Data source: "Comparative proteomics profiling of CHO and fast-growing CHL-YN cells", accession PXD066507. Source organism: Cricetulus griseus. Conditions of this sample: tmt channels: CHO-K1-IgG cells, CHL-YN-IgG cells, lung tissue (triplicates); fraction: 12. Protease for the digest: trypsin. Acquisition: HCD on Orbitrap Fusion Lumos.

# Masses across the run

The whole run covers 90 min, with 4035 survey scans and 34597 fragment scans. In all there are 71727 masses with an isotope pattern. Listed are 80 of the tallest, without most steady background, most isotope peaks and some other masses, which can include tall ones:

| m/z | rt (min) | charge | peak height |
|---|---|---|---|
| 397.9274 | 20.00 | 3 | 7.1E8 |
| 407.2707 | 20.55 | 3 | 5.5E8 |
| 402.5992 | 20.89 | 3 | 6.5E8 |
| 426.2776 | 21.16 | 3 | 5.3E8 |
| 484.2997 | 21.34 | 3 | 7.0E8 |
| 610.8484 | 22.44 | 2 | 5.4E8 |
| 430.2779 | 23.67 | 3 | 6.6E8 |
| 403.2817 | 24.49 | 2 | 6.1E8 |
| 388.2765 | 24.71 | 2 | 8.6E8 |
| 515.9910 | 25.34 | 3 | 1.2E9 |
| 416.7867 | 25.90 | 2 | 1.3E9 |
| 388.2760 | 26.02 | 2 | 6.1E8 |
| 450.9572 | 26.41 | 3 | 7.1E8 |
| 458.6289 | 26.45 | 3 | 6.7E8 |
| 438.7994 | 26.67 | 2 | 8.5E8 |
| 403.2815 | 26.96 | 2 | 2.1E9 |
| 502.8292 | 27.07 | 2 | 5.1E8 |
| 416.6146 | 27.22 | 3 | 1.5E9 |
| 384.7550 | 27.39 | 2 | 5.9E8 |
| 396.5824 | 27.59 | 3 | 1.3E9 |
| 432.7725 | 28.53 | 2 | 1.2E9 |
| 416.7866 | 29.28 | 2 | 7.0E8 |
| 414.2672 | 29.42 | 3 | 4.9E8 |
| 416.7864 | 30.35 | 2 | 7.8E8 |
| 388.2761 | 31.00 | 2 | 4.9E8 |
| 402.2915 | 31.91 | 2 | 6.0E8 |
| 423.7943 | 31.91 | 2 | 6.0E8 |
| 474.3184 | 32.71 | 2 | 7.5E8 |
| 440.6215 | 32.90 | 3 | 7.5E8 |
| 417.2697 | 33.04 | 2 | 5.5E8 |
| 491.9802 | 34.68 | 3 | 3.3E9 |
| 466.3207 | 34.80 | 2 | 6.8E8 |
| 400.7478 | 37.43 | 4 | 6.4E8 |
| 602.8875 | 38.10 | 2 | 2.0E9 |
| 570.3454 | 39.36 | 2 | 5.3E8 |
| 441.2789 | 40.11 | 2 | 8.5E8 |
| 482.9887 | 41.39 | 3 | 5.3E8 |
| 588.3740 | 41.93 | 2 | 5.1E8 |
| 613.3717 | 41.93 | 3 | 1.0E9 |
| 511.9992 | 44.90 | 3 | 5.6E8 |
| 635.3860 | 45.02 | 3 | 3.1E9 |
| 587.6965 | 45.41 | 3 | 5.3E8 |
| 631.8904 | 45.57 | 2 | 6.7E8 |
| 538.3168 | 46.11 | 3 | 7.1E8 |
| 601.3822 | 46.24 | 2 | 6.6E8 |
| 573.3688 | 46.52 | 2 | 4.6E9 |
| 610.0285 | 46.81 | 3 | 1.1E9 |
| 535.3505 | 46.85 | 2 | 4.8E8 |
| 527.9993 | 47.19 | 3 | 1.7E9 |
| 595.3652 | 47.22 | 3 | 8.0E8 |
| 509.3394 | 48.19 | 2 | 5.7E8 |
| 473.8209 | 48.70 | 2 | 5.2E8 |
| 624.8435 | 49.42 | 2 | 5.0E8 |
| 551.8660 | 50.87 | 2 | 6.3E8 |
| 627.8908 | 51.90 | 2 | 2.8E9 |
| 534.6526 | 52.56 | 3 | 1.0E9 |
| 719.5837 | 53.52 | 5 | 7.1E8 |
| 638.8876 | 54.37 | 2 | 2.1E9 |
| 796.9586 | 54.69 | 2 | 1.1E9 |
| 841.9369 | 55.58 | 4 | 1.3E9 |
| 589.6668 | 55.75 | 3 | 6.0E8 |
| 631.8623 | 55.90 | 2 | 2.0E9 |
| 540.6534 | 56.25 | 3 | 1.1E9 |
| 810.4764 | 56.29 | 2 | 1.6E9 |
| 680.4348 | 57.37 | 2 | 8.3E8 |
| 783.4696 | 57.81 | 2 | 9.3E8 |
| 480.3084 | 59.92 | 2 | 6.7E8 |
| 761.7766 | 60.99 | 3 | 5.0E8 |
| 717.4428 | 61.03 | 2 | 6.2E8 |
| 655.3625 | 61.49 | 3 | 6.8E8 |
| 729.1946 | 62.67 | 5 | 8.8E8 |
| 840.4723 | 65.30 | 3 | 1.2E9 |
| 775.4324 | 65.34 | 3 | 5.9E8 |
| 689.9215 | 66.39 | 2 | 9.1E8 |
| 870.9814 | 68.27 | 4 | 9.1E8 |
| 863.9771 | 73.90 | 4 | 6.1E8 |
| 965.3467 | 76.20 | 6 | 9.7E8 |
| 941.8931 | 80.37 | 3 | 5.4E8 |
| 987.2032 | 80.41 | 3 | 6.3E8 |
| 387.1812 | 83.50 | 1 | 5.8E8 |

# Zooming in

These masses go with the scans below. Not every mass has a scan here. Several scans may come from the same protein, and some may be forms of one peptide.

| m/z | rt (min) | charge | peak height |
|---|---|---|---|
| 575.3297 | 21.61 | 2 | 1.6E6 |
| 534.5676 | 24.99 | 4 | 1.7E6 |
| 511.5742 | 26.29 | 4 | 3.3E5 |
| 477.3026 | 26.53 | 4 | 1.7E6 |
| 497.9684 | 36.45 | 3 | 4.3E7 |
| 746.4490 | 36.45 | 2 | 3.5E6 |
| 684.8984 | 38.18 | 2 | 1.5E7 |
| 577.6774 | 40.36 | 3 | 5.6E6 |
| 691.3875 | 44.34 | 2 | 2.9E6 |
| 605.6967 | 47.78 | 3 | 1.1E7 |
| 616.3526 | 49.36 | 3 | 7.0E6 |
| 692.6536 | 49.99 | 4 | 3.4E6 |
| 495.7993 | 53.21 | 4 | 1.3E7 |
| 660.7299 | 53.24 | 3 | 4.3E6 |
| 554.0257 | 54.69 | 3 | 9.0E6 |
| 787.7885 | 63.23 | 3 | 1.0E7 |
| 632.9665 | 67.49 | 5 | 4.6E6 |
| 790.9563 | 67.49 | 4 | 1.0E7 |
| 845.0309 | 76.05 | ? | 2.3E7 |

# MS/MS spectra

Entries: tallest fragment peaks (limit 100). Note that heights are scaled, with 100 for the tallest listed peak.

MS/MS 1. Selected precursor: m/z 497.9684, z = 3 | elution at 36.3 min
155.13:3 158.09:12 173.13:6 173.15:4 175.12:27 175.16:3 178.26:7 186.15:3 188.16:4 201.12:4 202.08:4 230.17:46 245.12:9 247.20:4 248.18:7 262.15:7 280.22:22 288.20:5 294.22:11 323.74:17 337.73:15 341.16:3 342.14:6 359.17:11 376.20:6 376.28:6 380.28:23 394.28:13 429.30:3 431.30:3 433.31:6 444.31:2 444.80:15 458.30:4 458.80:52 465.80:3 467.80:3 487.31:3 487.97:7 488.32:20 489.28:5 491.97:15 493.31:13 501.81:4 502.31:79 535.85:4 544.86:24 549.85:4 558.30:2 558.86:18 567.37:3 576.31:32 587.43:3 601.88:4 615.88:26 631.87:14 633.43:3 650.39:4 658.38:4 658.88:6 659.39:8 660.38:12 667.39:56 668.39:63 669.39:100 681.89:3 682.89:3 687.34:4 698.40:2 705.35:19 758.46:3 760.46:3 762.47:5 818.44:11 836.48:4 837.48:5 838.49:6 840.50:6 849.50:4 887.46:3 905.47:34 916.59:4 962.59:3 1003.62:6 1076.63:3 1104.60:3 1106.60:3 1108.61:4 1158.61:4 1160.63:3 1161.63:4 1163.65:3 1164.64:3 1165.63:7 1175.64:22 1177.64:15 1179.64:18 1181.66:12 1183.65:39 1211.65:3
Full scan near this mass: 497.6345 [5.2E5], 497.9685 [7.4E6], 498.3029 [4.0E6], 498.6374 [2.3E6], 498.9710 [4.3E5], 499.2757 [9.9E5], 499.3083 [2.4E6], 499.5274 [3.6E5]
Peaks accounted for: b5^2+ 502.31 | b4^2+ 458.80 | tag ion 230.17 | y8 905.47 | y5 576.31 | y1 175.12 | b7^2+ 615.88 | y6 705.35 | b6^2+ 558.86 | parent-18^3+ 491.97 | b2^2+ 337.73 | b3^2+ 394.28 | b5-18^2+ 493.31 | y1-17 158.09 | y3-17 359.17 | y7 818.44 | b1^2+ 294.22 | y2-17 245.12 | y2 262.15 | y3 376.20 | b5 1003.62 | y4 489.28 | b6-18^2+ 549.85 | b4 916.59 | y6-18 687.34 | b8-18^2+ 650.39 | y8-18 887.46 | b1 587.43 | y5-18 558.30
Possible peptides:
  (tmt)-K(tmt)SLESINSR (firm, 99%)
Protein: Large ribosomal subunit protein eL30 (Rpl30, A0A8C2MLW9)

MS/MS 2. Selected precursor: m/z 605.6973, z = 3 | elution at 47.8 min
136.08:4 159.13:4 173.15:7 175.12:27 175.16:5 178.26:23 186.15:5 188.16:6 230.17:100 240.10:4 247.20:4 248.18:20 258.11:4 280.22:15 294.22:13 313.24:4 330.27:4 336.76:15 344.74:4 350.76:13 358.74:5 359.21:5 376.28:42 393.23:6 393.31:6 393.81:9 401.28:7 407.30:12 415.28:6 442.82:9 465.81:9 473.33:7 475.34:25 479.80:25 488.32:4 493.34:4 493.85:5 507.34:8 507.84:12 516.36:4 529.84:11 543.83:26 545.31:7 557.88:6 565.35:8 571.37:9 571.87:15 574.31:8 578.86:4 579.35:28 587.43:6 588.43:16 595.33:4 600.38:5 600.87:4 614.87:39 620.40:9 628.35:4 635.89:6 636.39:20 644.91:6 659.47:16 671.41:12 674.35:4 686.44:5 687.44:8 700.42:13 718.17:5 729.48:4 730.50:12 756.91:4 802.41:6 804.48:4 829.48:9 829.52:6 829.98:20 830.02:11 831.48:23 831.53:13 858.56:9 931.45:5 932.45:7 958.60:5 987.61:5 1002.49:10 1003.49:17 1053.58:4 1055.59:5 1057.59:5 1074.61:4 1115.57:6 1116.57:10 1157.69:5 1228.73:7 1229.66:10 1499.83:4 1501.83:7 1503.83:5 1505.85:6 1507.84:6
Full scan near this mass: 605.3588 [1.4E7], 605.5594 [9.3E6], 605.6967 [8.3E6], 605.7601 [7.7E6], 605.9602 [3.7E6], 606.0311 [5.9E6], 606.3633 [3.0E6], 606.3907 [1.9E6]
Peaks accounted for: tag ion 230.17 | y1 175.12 | b1^2+ 294.22 | b2^2+ 350.76 | b3^2+ 407.30 | y8 1002.49 | b4^2+ 442.82 | b6^2+ 571.37 | b5^2+ 507.34 | y4 545.31 | b1 587.43 | y6 802.41 | b7^2+ 635.89 | y9 1115.57 | y7 931.45 | y5 674.35
Possible peptides:
  (tmt)-K(tmt)LLAEQEQLER (good, 90%)
Protein: Switch-associated protein 70 (Swap70, G3I801)
Probable co-eluting peptide: (tmt)-EK(tmt)LEQAAIVK(tmt), charge 3, m/z 606.06; its peaks: y1 376.28 | y2 475.34 | y3 588.43 | y4 659.47 | y5 730.50 | y6 858.56 | b4 958.60 | y7 987.61 | b6 1157.69 | b7 1228.73

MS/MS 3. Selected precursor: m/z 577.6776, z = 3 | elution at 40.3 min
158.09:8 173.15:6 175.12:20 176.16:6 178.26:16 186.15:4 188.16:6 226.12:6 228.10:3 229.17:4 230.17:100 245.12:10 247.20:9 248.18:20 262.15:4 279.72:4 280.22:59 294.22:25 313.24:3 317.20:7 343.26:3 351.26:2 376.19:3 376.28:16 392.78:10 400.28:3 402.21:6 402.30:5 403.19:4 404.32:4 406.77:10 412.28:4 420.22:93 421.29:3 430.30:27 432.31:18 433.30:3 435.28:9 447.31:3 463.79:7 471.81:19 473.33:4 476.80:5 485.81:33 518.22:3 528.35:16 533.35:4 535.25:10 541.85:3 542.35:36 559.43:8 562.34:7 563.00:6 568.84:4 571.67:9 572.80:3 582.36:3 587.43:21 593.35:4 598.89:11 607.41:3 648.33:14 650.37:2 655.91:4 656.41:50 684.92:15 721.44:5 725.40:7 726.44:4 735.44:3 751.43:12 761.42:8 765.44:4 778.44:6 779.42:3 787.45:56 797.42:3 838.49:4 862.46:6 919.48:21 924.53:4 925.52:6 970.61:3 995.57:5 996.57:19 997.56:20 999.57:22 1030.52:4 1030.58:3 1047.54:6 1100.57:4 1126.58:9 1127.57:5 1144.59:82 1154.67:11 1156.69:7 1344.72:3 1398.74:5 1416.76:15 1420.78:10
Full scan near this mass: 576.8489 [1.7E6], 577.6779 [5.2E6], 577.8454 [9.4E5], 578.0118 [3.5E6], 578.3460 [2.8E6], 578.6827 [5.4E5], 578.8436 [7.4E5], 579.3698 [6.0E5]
Peaks accounted for: tag ion 230.17 | y4 420.22 | y11 1144.59 | b8^2+ 656.41 | b6^2+ 542.35 | b5^2+ 485.81 | b1^2+ 294.22 | y9 919.48 | b1 587.43 | y1 175.12 | b9^2+ 684.92 | y6 648.33 | b7^2+ 598.89 | y5 535.25 | y2-17 245.12 | b3^2+ 406.77 | parent-18^3+ 571.67 | b4^2+ 435.28 | y11-18 1126.58 | a1 559.43 | y7 761.42 | y1-17 158.09 | y4-18 402.21 | y8 862.46 | y10 1047.54 | int PQ 226.12 | y11-17 1127.57 | b5-18^2+ 476.80 | y4-17 403.19 | b6-18^2+ 533.35 | y10-17 1030.52 | y2 262.15 | b10-18^2+ 726.44 | y5-17 518.22 | y11^2+ 572.80 | b10^2+ 735.44 | b5 970.61
Possible peptides:
  (tmt)-K(tmt)PQGTLLDGTSR (firm, 99%)
Protein: a variant or close relative of Alcohol dehydrogenase 1 (LOC100773005, A0A9J7JBM1)

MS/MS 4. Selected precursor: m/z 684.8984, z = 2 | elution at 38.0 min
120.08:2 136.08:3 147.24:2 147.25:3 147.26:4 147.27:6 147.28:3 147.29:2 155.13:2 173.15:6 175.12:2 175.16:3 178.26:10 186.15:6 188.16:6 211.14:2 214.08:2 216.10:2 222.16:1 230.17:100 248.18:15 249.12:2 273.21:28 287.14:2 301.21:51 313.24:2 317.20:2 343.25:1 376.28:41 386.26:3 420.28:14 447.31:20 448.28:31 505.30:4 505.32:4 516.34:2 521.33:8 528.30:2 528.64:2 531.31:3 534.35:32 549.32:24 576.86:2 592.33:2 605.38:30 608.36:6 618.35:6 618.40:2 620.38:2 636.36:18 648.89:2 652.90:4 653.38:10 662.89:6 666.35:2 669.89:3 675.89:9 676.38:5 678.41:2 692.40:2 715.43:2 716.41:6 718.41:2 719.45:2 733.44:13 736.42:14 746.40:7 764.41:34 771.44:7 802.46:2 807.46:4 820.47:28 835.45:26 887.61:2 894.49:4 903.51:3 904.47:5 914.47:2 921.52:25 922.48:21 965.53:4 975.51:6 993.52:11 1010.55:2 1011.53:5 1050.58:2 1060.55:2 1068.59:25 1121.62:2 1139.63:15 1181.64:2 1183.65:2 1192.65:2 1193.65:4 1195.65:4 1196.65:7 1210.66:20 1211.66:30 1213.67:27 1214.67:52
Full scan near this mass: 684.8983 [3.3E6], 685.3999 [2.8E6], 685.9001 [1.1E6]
Peaks accounted for: tag ion 230.17 | b1 301.21 | y1 376.28 | b5 764.41 | y3 534.35 | b2 448.28 | y4 605.38 | a1 273.21 | y6 820.47 | b6 835.45 | y8 1068.59 | y7 921.52 | b3 549.32 | b7 922.48 | y2 447.31 | b4 636.36 | a5 736.42 | a2 420.28 | y5 733.44 | b8 993.52 | parent-18^2+ 675.89 | a3 521.33 | b5-18 746.40 | b8-18 975.51 | b4-18 618.35 | a4 608.36 | y5-17 716.41 | b7-18 904.47 | parent-17^2+ 676.38 | a6 807.46 | a8 965.53 | a7 894.49 | b3-18 531.31 | y7-18 903.51 | int SQ 216.10 | y8-18 1050.58 | imm F 120.08 | y6-18 802.46 | y5-18 715.43 | int SQA 287.14 | int FT 249.12 | y3-18 516.34
Possible peptides:
  (tmt)-AFTSQASAK(tmt) (firm, 99%)
Protein: Fumarylacetoacetase (Fah, A0A3L7HX59)

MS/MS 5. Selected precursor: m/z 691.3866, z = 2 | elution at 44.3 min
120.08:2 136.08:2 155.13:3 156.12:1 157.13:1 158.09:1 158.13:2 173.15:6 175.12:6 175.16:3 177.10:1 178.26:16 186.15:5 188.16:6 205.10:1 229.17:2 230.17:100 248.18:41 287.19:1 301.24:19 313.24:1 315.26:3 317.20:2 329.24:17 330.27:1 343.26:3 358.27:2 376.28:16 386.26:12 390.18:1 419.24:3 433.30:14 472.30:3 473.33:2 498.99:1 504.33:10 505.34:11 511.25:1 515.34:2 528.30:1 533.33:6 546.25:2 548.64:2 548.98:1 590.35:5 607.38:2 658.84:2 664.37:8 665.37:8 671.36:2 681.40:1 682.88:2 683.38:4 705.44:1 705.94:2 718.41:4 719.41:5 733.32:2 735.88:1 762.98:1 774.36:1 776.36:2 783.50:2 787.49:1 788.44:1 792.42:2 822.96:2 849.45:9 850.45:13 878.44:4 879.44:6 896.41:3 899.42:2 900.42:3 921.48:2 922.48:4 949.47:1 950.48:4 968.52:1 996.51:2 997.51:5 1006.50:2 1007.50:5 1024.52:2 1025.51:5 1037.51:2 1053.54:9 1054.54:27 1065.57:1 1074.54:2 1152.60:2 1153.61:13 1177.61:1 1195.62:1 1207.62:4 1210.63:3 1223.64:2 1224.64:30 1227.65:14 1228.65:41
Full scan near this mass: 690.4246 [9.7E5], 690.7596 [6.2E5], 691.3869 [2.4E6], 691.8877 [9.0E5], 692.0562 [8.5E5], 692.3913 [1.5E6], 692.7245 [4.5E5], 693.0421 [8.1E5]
Peaks accounted for: tag ion 230.17 | a1 301.24 | b1 329.24 | y1 376.28 | y2 433.30 | a6 850.45 | b2 386.26 | a3 505.34 | y3 504.33 | y8 1053.54 | y6 849.45 | y4 664.37 | b3 533.33 | b4 590.35 | b5 718.41 | b6 878.44 | y7 996.51 | y5 792.42 | a7 921.48 | imm F 120.08 | b8 1006.50 | a2 358.27 | b7 949.47 | int GFGQ 390.18
Possible peptides:
  (tmt)-VGFGQC(cam)AGK(tmt) (firm, 99%)
Protein: Fumarylacetoacetase (Fah, A0A3L7HX59)

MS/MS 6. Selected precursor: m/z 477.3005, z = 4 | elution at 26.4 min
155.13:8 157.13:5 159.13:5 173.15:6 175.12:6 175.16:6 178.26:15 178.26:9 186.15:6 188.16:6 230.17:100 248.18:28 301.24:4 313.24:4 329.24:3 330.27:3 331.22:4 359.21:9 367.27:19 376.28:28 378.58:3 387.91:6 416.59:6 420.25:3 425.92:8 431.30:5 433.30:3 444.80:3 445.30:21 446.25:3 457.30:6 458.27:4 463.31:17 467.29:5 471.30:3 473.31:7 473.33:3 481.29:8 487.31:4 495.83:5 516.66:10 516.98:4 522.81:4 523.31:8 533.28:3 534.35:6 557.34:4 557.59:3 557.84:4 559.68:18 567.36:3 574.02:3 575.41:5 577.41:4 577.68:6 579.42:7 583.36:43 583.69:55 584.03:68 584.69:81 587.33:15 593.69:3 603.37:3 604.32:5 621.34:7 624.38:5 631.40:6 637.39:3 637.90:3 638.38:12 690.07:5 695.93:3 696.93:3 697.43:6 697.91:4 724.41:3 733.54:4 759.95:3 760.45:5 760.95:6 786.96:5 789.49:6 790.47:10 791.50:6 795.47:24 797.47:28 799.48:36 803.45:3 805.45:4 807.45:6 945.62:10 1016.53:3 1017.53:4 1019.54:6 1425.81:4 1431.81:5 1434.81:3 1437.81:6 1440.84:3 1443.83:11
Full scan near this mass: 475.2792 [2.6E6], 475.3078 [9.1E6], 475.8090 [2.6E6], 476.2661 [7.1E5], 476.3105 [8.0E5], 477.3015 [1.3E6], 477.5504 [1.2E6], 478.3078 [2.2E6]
Peaks accounted for: tag ion 230.17 | y1 376.28 | y2^2+ 367.27 | b7^2+ 587.33 | y4 945.62 | y8^3+ 516.66 | b1 359.21 | b5^2+ 481.29 | y4^2+ 473.31 | b4 604.32 | y2 733.54 | a1 331.22 | b3 533.28 | b2 446.25
Possible peptides:
  (tmt)-ESSAK(tmt)PDK(tmt)K(tmt) (good, 90%)
Protein: Ubinuclein-1 (Ubn1, G3HS51)

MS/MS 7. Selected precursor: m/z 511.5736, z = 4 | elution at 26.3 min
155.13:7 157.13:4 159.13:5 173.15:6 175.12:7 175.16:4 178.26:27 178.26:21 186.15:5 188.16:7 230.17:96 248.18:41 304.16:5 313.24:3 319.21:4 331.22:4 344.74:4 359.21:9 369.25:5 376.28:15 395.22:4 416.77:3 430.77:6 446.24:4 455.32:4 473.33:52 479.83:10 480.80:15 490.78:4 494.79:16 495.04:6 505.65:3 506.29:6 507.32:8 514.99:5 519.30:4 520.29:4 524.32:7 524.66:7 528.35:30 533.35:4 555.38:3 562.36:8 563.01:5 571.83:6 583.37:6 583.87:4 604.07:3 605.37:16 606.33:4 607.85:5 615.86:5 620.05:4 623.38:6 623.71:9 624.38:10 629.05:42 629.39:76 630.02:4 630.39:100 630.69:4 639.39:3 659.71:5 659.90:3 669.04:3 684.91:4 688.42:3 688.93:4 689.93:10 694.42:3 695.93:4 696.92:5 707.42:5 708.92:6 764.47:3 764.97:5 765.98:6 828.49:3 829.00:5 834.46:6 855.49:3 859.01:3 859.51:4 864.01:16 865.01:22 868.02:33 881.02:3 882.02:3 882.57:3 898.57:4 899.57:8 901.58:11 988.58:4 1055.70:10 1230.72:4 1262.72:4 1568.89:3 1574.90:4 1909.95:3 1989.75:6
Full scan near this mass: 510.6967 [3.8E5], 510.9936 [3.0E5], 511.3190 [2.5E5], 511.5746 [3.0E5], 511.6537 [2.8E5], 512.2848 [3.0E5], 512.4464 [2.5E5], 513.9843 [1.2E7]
Peaks accounted for: tag ion 230.17 | y2 473.33 | y6^2+ 528.35 | b5^2+ 494.79 | y1 376.28 | y6 1055.70 | b1 359.21 | parent-17^4+ 507.32 | y10^3+ 562.36 | b9^3+ iso1 524.66 | b9^3+ 524.32 | b4^2+ 430.77 | b7^2+ 571.83 | y9^3+ 533.35 | y2-18 455.32 | a1 331.22 | b2 446.24 | b5 988.58 | y7-17^2+ 583.87
Possible peptides:
  (tmt)-ESGK(tmt)QPGAK(tmt)PK(tmt) (firm, 99%)
Protein: Protein dopey-1 isoform X1 (Dop1a, A0A9J7FS37)

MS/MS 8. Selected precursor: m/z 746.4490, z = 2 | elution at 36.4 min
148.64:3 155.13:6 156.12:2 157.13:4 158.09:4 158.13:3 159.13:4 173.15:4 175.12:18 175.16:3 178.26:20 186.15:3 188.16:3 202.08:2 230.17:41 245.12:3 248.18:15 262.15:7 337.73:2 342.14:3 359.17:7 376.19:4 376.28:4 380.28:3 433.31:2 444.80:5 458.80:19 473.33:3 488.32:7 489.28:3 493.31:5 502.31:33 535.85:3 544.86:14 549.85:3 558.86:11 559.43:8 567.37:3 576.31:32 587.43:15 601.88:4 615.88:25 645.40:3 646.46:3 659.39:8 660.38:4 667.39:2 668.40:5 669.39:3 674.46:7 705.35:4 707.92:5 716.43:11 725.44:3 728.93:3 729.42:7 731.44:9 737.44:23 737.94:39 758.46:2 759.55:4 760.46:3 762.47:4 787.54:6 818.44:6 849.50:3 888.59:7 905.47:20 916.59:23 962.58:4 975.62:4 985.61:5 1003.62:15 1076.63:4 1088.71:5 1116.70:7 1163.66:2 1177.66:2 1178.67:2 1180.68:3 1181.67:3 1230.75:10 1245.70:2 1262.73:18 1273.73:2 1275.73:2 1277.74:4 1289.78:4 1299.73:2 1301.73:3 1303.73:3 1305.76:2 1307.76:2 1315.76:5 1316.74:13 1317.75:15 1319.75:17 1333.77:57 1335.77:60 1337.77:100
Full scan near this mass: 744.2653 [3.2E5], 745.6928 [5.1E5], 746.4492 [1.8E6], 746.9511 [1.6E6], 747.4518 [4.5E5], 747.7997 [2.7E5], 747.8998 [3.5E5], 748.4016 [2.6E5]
The same neutral mass as scan 1, at another charge and at about the same time. Shared peaks include scan 1's y1, y2, y3, y4, y5, y6, y7 and y8.
Peaks accounted for: tag ion 230.17 | parent-17^2+ 737.94 | b5^2+ 502.31 | y5 576.31 | b7^2+ 615.88 | parent-18^2+ 737.44 | b4 916.59 | y8 905.47 | b4^2+ 458.80 | y1 175.12 | b1 587.43 | b5 1003.62 | b6^2+ 558.86 | b7 1230.75 | a1 559.43 | b8^2+ 659.39 | y3-17 359.17 | b6 1116.70 | y2 262.15 | b2 674.46 | a4 888.59 | b3 787.54 | y7 818.44 | b5-18 985.61 | a6 1088.71 | b5-18^2+ 493.31 | a3 759.55 | a5 975.62 | y3 376.19 | y1-17 158.09 | y6 705.35 | y2-17 245.12 | a2 646.46 | b6-18^2+ 549.85 | y4 489.28
Possible peptides:
  (tmt)-K(tmt)SLESINSR (firm, 99%)
Protein: Large ribosomal subunit protein eL30 (Rpl30, A0A8C2MLW9)

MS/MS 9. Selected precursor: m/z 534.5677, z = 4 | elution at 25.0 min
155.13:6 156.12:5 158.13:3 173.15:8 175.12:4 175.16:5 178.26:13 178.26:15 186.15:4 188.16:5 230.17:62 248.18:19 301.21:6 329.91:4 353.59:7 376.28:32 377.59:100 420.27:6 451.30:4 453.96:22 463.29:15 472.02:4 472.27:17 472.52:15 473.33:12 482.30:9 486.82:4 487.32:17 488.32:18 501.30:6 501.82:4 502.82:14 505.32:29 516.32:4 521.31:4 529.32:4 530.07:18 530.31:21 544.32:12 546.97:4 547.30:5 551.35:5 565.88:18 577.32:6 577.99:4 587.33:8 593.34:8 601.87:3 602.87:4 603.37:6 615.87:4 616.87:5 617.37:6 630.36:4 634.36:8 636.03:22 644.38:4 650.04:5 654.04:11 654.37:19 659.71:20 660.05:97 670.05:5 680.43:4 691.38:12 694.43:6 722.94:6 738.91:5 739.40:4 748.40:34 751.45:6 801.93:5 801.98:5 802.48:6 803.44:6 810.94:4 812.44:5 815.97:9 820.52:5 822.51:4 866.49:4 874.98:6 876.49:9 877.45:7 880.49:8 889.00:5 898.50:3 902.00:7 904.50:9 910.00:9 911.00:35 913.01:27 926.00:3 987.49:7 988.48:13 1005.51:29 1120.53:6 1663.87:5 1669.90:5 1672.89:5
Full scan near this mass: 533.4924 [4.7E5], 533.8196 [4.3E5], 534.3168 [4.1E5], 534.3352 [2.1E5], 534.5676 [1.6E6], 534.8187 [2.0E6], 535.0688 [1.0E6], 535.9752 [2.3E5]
Peaks accounted for: b4^3+ 377.59 | tag ion 230.17 | y5 748.40 | y1 376.28 | y2 505.32 | y7 1005.51 | parent-17^4+ 530.31 | b4^2+ 565.88 | parent-18^4+ 530.07 | b6^3+ 463.29 | y7-17 988.48 | y4 691.38 | b9^3+ 544.32 | b7^3+ 482.30 | b9^2+ 815.97 | b10^2+ 880.49 | b10^3+ 587.33 | y3 634.36 | y7-18 987.49 | y6 877.45 | b7^2+ 722.94 | b8^3+ 501.30 | b5^3+ 420.27 | b6^2+ 694.43 | y8 1120.53 | b8^2+ 751.45 | b1 301.21 | y9^2+ 739.40
Possible peptides:
  (tmt)-AK(tmt)K(tmt)DQEGGEEK(tmt) (firm, 99%)
Protein: Protein diaphanous homolog 1 (Diaph1, A0A9J7J7U5)

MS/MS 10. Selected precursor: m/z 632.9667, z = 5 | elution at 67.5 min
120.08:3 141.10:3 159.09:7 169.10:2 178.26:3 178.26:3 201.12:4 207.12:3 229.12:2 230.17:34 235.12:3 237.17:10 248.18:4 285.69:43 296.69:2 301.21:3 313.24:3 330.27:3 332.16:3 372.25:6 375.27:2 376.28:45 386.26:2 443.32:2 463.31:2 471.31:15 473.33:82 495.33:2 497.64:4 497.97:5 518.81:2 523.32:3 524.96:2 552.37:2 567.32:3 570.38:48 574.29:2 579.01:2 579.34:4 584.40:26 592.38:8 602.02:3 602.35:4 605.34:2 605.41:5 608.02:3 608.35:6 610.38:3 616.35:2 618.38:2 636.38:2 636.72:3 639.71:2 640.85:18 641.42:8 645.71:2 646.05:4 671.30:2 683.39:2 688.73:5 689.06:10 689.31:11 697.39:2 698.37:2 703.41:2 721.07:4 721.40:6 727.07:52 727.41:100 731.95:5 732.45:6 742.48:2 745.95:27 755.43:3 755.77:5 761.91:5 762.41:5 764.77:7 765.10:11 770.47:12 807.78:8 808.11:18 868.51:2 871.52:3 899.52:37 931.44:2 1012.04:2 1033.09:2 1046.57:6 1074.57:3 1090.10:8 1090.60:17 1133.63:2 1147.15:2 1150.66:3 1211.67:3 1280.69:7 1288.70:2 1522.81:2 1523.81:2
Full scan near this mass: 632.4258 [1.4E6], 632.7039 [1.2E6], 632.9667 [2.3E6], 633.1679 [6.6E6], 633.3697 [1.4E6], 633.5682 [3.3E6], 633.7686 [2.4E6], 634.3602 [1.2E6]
Peaks accounted for: b15^3+ iso1 727.41 | y2 473.33 | b15^3+ 727.07 | y3 570.38 | y1 376.28 | y3^2+ 285.69 | b6 899.52 | tag ion 230.17 | b9^2+ 745.95 | b4 584.40 | b17^3+ iso1 808.11 | b15^2+ iso1 1090.60 | b3 471.31 | b5 770.47 | int PFSIED 689.31 | b16^3+ iso1 765.10 | b14^3+ iso1 689.06 | y2^2+ 237.17 | b17^3+ 807.78 | b15^2+ 1090.10 | int PHK(tmt) 592.38 | y4 641.42 | b16^3+ 764.77 | imm W 159.09 | b2 372.25 | b12^3+ iso1 608.35 | b14^3+ 688.73 | b9^3+ iso1 497.97 | b9^3+ 497.64 | int SI 201.12 | b11^3+ iso1 579.34 | b13^3+ iso1 646.05 | a6 871.52 | b12^3+ 608.02 | int PH 235.12 | imm F 120.08 | b1 301.21 | int PFS 332.16 | b8^2+ 567.32 | int PH-28 207.12 | int AP-28 141.10 | b8 1133.63 | b13^3+ 645.71 | b11^3+ 579.01 | int PFSIE 574.29 | int AP 169.10 | y3-18 552.37 | int HK(tmt) 495.33 | a5 742.48 | a3 443.32 | int DI 229.12
Possible peptides:
  (tmt)-AAVLWEPHK(tmt)PFSIEDIEVAPPK(tmt) (firm, 99%)
Protein: Alcohol dehydrogenase 1 (LOC100773005, A0A9J7JBM1)

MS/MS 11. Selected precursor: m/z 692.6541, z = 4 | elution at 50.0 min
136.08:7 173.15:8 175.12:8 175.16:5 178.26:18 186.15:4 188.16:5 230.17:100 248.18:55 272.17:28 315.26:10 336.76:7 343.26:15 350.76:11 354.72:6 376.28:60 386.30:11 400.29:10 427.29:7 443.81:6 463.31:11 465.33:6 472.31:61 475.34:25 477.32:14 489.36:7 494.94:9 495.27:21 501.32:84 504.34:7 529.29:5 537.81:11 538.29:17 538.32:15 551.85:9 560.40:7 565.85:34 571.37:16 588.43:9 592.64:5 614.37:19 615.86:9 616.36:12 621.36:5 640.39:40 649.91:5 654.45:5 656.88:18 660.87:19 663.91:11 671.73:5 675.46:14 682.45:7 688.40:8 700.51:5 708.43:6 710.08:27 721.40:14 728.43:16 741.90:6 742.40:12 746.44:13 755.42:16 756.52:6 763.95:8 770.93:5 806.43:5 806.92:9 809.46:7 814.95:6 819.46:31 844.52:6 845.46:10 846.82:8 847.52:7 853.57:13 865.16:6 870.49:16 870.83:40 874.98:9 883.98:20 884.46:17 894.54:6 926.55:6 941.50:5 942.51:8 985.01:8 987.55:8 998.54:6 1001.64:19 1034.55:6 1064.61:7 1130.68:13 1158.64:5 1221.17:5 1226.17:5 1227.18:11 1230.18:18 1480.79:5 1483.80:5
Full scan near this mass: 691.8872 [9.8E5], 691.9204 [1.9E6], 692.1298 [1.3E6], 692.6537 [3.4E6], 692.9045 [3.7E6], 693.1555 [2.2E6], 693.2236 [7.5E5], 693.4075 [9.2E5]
Peaks accounted for: tag ion 230.17 | b5^2+ 501.32 | y1 376.28 | y3 640.39 | b6^2+ 565.85 | y10^2+ 819.46 | b13^3+ 710.08 | y11^2+ 883.98 | b5 1001.64 | b7^2+ 614.37 | y7^2+ 656.88 | y5 884.46 | y4 755.42 | b9^2+ 728.43 | b1 343.26 | y8^2+ 721.40 | y2 477.32 | b6 1130.68 | b2^2+ 350.76 | b8^2+ 663.91 | b3^2+ 400.29 | a1 315.26 | y11-18^2+ 874.98 | y13^2+ 985.01 | b10^2+ 763.95 | parent-17^4+ 688.40 | b13^2+ 1064.61 | imm Y 136.08 | b4^2+ 443.81 | y14^2+ 1034.55 | y6^2+ 621.36 | b12^3+ 671.73 | y9^2+ 770.93 | y12^2+ 941.50 | b2 700.51
Possible peptides:
  (tmt)-LK(tmt)VSDEPVEAK(tmt)EDYTK(tmt) (firm, 99%)
Protein: Ribonuclease H2 subunit B (Rnaseh2b, A0A061IKH0)

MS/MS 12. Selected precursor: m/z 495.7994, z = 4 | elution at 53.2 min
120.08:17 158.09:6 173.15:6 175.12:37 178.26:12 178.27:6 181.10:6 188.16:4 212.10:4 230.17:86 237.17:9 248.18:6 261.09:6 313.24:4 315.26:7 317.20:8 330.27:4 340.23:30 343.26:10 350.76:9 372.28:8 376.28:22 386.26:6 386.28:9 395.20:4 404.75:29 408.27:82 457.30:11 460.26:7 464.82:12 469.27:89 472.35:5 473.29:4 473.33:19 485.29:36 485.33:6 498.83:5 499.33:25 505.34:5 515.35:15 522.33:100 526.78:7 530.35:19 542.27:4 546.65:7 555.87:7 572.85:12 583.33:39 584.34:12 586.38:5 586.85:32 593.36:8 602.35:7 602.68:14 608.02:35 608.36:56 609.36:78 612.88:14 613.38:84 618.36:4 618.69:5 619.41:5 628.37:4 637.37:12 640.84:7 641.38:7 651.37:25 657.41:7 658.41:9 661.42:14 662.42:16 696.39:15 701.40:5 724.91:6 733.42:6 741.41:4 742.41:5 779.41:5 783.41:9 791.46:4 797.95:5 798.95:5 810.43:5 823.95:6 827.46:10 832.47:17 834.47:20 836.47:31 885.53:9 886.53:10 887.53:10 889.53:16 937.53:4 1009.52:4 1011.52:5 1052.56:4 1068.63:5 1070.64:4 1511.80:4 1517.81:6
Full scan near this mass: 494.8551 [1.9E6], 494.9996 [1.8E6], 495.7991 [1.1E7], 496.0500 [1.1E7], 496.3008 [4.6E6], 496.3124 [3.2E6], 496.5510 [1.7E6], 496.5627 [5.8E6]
Peaks accounted for: b5^2+ 522.33 | y5^2+ 469.27 | tag ion 230.17 | b3^2+ 408.27 | y7^2+ 583.33 | y1 175.12 | b6^2+ 586.85 | y3^2+ 340.23 | y4^2+ 404.75 | b7^2+ 651.37 | imm F 120.08 | y3-17 662.42 | y2-17 515.35 | b4^2+ 464.82 | b1 343.26 | b2^2+ 350.76 | y8^2+ 640.84 | a1 315.26 | y5-18^2+ 460.26 | y6^2+ 526.78 | y9^3+ 546.65 | y1-17 158.09 | b8^2+ 724.91 | int K(tmt)DI 586.38 | int K(tmt)DID 701.40 | y6 1052.56 | y4-17 791.46 | y5 937.53
Possible peptides:
  (tmt)-LK(tmt)DIDEEFK(tmt)R (firm, 99%)
Protein: Atlastin GTPase 2 (Atl2, A0A8C2LQD1)

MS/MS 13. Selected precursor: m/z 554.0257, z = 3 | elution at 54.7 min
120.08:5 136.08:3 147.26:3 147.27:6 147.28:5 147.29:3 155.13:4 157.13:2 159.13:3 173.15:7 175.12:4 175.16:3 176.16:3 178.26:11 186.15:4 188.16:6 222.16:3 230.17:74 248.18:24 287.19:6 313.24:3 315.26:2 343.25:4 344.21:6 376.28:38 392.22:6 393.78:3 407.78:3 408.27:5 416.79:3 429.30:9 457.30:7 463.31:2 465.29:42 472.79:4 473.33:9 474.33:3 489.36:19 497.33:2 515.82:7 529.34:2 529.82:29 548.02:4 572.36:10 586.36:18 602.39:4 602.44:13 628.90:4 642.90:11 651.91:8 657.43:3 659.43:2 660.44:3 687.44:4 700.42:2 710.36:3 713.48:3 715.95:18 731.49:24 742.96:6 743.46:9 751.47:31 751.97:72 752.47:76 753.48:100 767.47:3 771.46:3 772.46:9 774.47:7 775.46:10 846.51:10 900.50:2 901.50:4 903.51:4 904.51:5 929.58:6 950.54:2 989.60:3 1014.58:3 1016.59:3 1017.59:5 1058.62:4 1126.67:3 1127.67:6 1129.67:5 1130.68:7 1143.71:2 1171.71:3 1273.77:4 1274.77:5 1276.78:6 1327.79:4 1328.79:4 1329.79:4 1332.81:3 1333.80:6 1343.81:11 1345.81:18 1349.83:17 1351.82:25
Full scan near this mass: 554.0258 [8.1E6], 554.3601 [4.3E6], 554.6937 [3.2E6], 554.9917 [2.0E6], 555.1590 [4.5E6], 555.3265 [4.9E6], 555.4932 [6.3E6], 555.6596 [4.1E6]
Peaks accounted for: tag ion 230.17 | b5^2+ 465.29 | y1 376.28 | b6^2+ 529.82 | y4 731.49 | y2 489.36 | b7^2+ 586.36 | y3 602.44 | b8^2+ 642.90 | y5 846.51 | a3 429.30 | b3 457.30 | b1 287.19 | b2 344.21 | b5 929.58 | b6 1058.62 | y6^2+ 602.39 | y8^2+ 687.44 | parent-18^3+ 548.02 | y4-18 713.48 | b4^2+ 407.78 | b7 1171.71 | a7 1143.71
Possible peptides:
  (tmt)-GGLK(tmt)DELLK(tmt) (firm, 99%)
Protein: Switch-associated protein 70 (Swap70, G3I801)

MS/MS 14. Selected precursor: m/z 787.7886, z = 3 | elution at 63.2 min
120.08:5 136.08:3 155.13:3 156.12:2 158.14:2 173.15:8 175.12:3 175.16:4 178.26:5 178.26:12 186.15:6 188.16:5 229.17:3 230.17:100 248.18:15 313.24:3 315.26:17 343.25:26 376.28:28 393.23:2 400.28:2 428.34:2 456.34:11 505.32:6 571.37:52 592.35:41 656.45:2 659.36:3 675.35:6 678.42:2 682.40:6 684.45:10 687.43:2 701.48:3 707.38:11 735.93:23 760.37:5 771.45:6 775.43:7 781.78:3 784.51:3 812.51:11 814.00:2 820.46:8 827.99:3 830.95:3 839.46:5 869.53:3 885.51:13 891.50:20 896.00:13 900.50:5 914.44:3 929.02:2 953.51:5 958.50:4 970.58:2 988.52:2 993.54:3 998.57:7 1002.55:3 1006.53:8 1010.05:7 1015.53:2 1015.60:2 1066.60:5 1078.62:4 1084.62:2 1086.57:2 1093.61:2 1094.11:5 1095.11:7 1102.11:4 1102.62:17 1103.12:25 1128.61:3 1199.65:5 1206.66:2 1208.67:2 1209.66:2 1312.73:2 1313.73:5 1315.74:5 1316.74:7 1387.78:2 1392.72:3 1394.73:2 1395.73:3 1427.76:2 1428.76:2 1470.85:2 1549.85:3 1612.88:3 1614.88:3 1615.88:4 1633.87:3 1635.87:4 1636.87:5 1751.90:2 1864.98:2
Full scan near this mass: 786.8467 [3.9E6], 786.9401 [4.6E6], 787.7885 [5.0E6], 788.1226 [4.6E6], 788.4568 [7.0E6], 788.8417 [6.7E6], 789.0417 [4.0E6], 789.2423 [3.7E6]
Peaks accounted for: tag ion 230.17 | b3 571.37 | y3 592.35 | y1 376.28 | b1 343.25 | b9^2+ 735.93 | y6 891.50 | a1 315.26 | y12^2+ 896.00 | b12^2+ 885.51 | b2 456.34 | y4 707.38 | b5 812.51 | b4 684.45 | y7 1006.53 | y5 820.46 | y10^2+ 775.43 | y14^2+ 1010.05 | b7 998.57 | y8^2+ 682.40 | b10^2+ 771.45 | y2 505.32 | y13^2+ 953.51 | y11^2+ 839.46 | a5 784.51 | b11^2+ 827.99 | b6 869.53 | y10 1549.85 | parent-18^3+ 781.78 | int GEK(tmt)D 659.36 | y11-17^2+ 830.95 | b14^2+ 993.54 | a2 428.34 | b8^2+ 678.42 | a7 970.58 | b9 1470.85 | b13^2+ 929.02 | y7-18 988.52 | a4 656.45
Possible peptides:
  (tmt)-LLDLQGEK(tmt)DALDSEK(tmt) (firm, 99%)
Protein: Protein diaphanous homolog 1 (Diaph1, A0A9J7J7U5)

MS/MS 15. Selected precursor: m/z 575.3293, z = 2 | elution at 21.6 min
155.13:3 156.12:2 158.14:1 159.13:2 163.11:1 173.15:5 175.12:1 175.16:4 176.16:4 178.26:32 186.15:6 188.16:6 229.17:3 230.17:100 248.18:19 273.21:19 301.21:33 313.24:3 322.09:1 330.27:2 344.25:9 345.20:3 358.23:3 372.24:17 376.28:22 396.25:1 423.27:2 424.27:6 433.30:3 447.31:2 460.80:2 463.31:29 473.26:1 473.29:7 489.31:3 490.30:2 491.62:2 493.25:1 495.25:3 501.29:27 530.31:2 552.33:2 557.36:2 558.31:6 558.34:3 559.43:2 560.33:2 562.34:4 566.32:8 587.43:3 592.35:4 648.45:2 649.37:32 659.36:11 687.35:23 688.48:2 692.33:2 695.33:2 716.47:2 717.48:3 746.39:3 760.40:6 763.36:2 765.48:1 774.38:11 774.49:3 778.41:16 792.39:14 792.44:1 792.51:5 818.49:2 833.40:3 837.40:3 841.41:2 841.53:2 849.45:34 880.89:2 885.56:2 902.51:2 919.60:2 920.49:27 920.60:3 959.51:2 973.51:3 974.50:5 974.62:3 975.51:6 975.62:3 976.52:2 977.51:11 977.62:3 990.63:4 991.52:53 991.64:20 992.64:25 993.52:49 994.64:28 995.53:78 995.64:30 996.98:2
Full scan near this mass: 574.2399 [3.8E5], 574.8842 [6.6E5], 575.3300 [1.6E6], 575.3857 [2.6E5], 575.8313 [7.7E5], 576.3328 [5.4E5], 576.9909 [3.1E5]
Peaks accounted for: tag ion 230.17 | y6 849.45 | b1 301.21 | y4 649.37 | y2 463.31 | b3 501.29 | b5 687.35 | y1 376.28 | a1 273.21 | b2 372.24 | y5 778.41 | b6 774.38 | a5 659.36 | a2 344.25 | parent-18^2+ 566.32 | a3 473.29 | b4 558.31 | y5-18 760.40 | y3 592.35 | a6 746.39 | a4 530.31
Possible peptides:
  (tmt)-AAEGESK(tmt) (firm, 98%)
Protein: Ubinuclein-1 (Ubn1, G3HS51)

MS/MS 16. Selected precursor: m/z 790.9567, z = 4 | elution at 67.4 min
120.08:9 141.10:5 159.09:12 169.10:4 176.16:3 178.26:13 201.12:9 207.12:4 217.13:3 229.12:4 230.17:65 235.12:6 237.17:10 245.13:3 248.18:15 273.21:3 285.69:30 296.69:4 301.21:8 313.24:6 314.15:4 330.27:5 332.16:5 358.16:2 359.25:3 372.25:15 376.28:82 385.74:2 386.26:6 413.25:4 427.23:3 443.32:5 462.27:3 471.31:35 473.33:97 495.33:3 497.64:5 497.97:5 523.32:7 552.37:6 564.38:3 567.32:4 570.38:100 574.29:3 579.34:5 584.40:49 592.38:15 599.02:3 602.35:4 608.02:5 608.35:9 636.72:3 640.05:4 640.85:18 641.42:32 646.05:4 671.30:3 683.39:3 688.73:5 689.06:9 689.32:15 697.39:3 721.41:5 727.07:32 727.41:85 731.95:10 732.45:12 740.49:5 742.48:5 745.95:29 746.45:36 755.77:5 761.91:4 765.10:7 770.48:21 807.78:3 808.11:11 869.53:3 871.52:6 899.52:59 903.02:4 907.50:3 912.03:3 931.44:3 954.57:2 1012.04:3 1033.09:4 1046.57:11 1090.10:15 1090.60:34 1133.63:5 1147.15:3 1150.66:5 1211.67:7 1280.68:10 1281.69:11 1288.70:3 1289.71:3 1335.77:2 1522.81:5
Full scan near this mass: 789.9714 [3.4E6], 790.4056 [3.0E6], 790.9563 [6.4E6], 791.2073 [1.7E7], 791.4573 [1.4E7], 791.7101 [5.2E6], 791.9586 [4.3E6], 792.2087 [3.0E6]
Same neutral mass as scan 10, in a different charge state and at about the same time. Shared peaks include that scan's b15^3+, b17^3+, y1, y2, y2^2+, y3, y3^2+ and y4.
Peaks accounted for: y3 570.38 | y2 473.33 | y1 376.28 | tag ion 230.17 | b6 899.52 | b4 584.40 | b9^2+ iso1 746.45 | b3 471.31 | b15^2+ iso1 1090.60 | y4 641.42 | b15^3+ 727.07 | y3^2+ 285.69 | b9^2+ 745.95 | b5 770.48 | b2 372.25 | int PHK(tmt) 592.38 | int PFSIED 689.32 | b15^2+ 1090.10 | imm W 159.09 | y2^2+ 237.17 | int SI 201.12 | b14^3+ iso1 689.06 | imm F 120.08 | b12^3+ iso1 608.35 | b1 301.21 | a6 871.52 | int PH 235.12 | y3-18 552.37 | b12^3+ 608.02 | int AP-28 141.10 | a3 443.32 | b9^3+ iso1 497.97 | int PFS 332.16 | b9^3+ 497.64 | b14^3+ 688.73 | b8 1133.63 | a5 742.48 | y5 740.49 | int PH-28 207.12 | b8^2+ 567.32 | int DI 229.12 | int PFS-18 314.15 | int AP 169.10 | int PFSIE 574.29 | int HK(tmt) 495.33 | int PF 245.13 | b17^3+ 807.78 | a1 273.21 | int PF-28 217.13 | y6 869.53 | y1-17 359.25 | int IED 358.16
Possible peptides:
  (tmt)-AAVLWEPHK(tmt)PFSIEDIEVAPPK(tmt) (firm, 99%)
Protein: Alcohol dehydrogenase 1 (LOC100773005, A0A9J7JBM1)

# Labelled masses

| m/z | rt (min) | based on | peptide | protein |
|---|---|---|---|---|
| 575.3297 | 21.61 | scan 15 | (tmt)-AAEGESK(tmt) | Ubn1 |
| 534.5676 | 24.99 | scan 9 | (tmt)-AK(tmt)K(tmt)DQEGGEEK(tmt) | Diaph1 |
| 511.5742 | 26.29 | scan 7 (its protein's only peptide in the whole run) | (tmt)-ESGK(tmt)QPGAK(tmt)PK(tmt) | Dop1a (rests on one peptide) |
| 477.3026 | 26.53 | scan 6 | (tmt)-ESSAK(tmt)PDK(tmt)K(tmt) | Ubn1 |
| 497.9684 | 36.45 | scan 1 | (tmt)-K(tmt)SLESINSR | Rpl30 |
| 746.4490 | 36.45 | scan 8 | (tmt)-K(tmt)SLESINSR | Rpl30 |
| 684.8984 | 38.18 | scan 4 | (tmt)-AFTSQASAK(tmt) | Fah |
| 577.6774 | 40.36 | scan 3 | (tmt)-K(tmt)PQGTLLDGTSR | a variant or close relative of Alcohol dehydrogenase 1 (A0A9J7JBM1) |
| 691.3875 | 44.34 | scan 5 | (tmt)-VGFGQC(cam)AGK(tmt) | Fah |
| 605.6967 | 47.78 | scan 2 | (tmt)-K(tmt)LLAEQEQLER | Swap70 |
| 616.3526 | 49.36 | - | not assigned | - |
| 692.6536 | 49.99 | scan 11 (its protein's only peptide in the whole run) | (tmt)-LK(tmt)VSDEPVEAK(tmt)EDYTK(tmt) | Rnaseh2b (rests on one peptide) |
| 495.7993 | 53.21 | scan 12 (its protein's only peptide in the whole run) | (tmt)-LK(tmt)DIDEEFK(tmt)R | Atl2 (rests on one peptide) |
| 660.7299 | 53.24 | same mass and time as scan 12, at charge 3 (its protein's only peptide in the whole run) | (tmt)-LK(tmt)DIDEEFK(tmt)R | Atl2 (rests on one peptide) |
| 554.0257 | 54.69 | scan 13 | (tmt)-GGLK(tmt)DELLK(tmt) | Swap70 |
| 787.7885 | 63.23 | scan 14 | (tmt)-LLDLQGEK(tmt)DALDSEK(tmt) | Diaph1 |
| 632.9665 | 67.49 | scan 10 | (tmt)-AAVLWEPHK(tmt)PFSIEDIEVAPPK(tmt) | Alcohol dehydrogenase 1 (A0A9J7JBM1) |
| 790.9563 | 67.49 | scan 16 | (tmt)-AAVLWEPHK(tmt)PFSIEDIEVAPPK(tmt) | Alcohol dehydrogenase 1 (A0A9J7JBM1) |
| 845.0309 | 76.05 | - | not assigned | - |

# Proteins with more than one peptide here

- Scans 2 and 13: 2 peptides of Switch-associated protein 70 (Swap70, G3I801). These scans cover residues 2-10 and 329-339 of its 585 residues.
- Scans 3, 10 and 16: 2 peptides of Alcohol dehydrogenase 1 (LOC100773005, A0A9J7JBM1) or of its close relatives.
- Scans 4 and 5: 2 peptides of Fumarylacetoacetase (Fah, A0A3L7HX59). These scans cover residues 106-114 and 403-411 of its 419 residues.
- Scans 6 and 15: 2 peptides of Ubinuclein-1 (Ubn1, G3HS51). These scans cover residues 374-380 and 601-609 of its 1136 residues.
- Scans 9 and 14: 2 peptides of Protein diaphanous homolog 1 (Diaph1, A0A9J7J7U5). These scans cover residues 513-527 and 806-816 of its 1250 residues.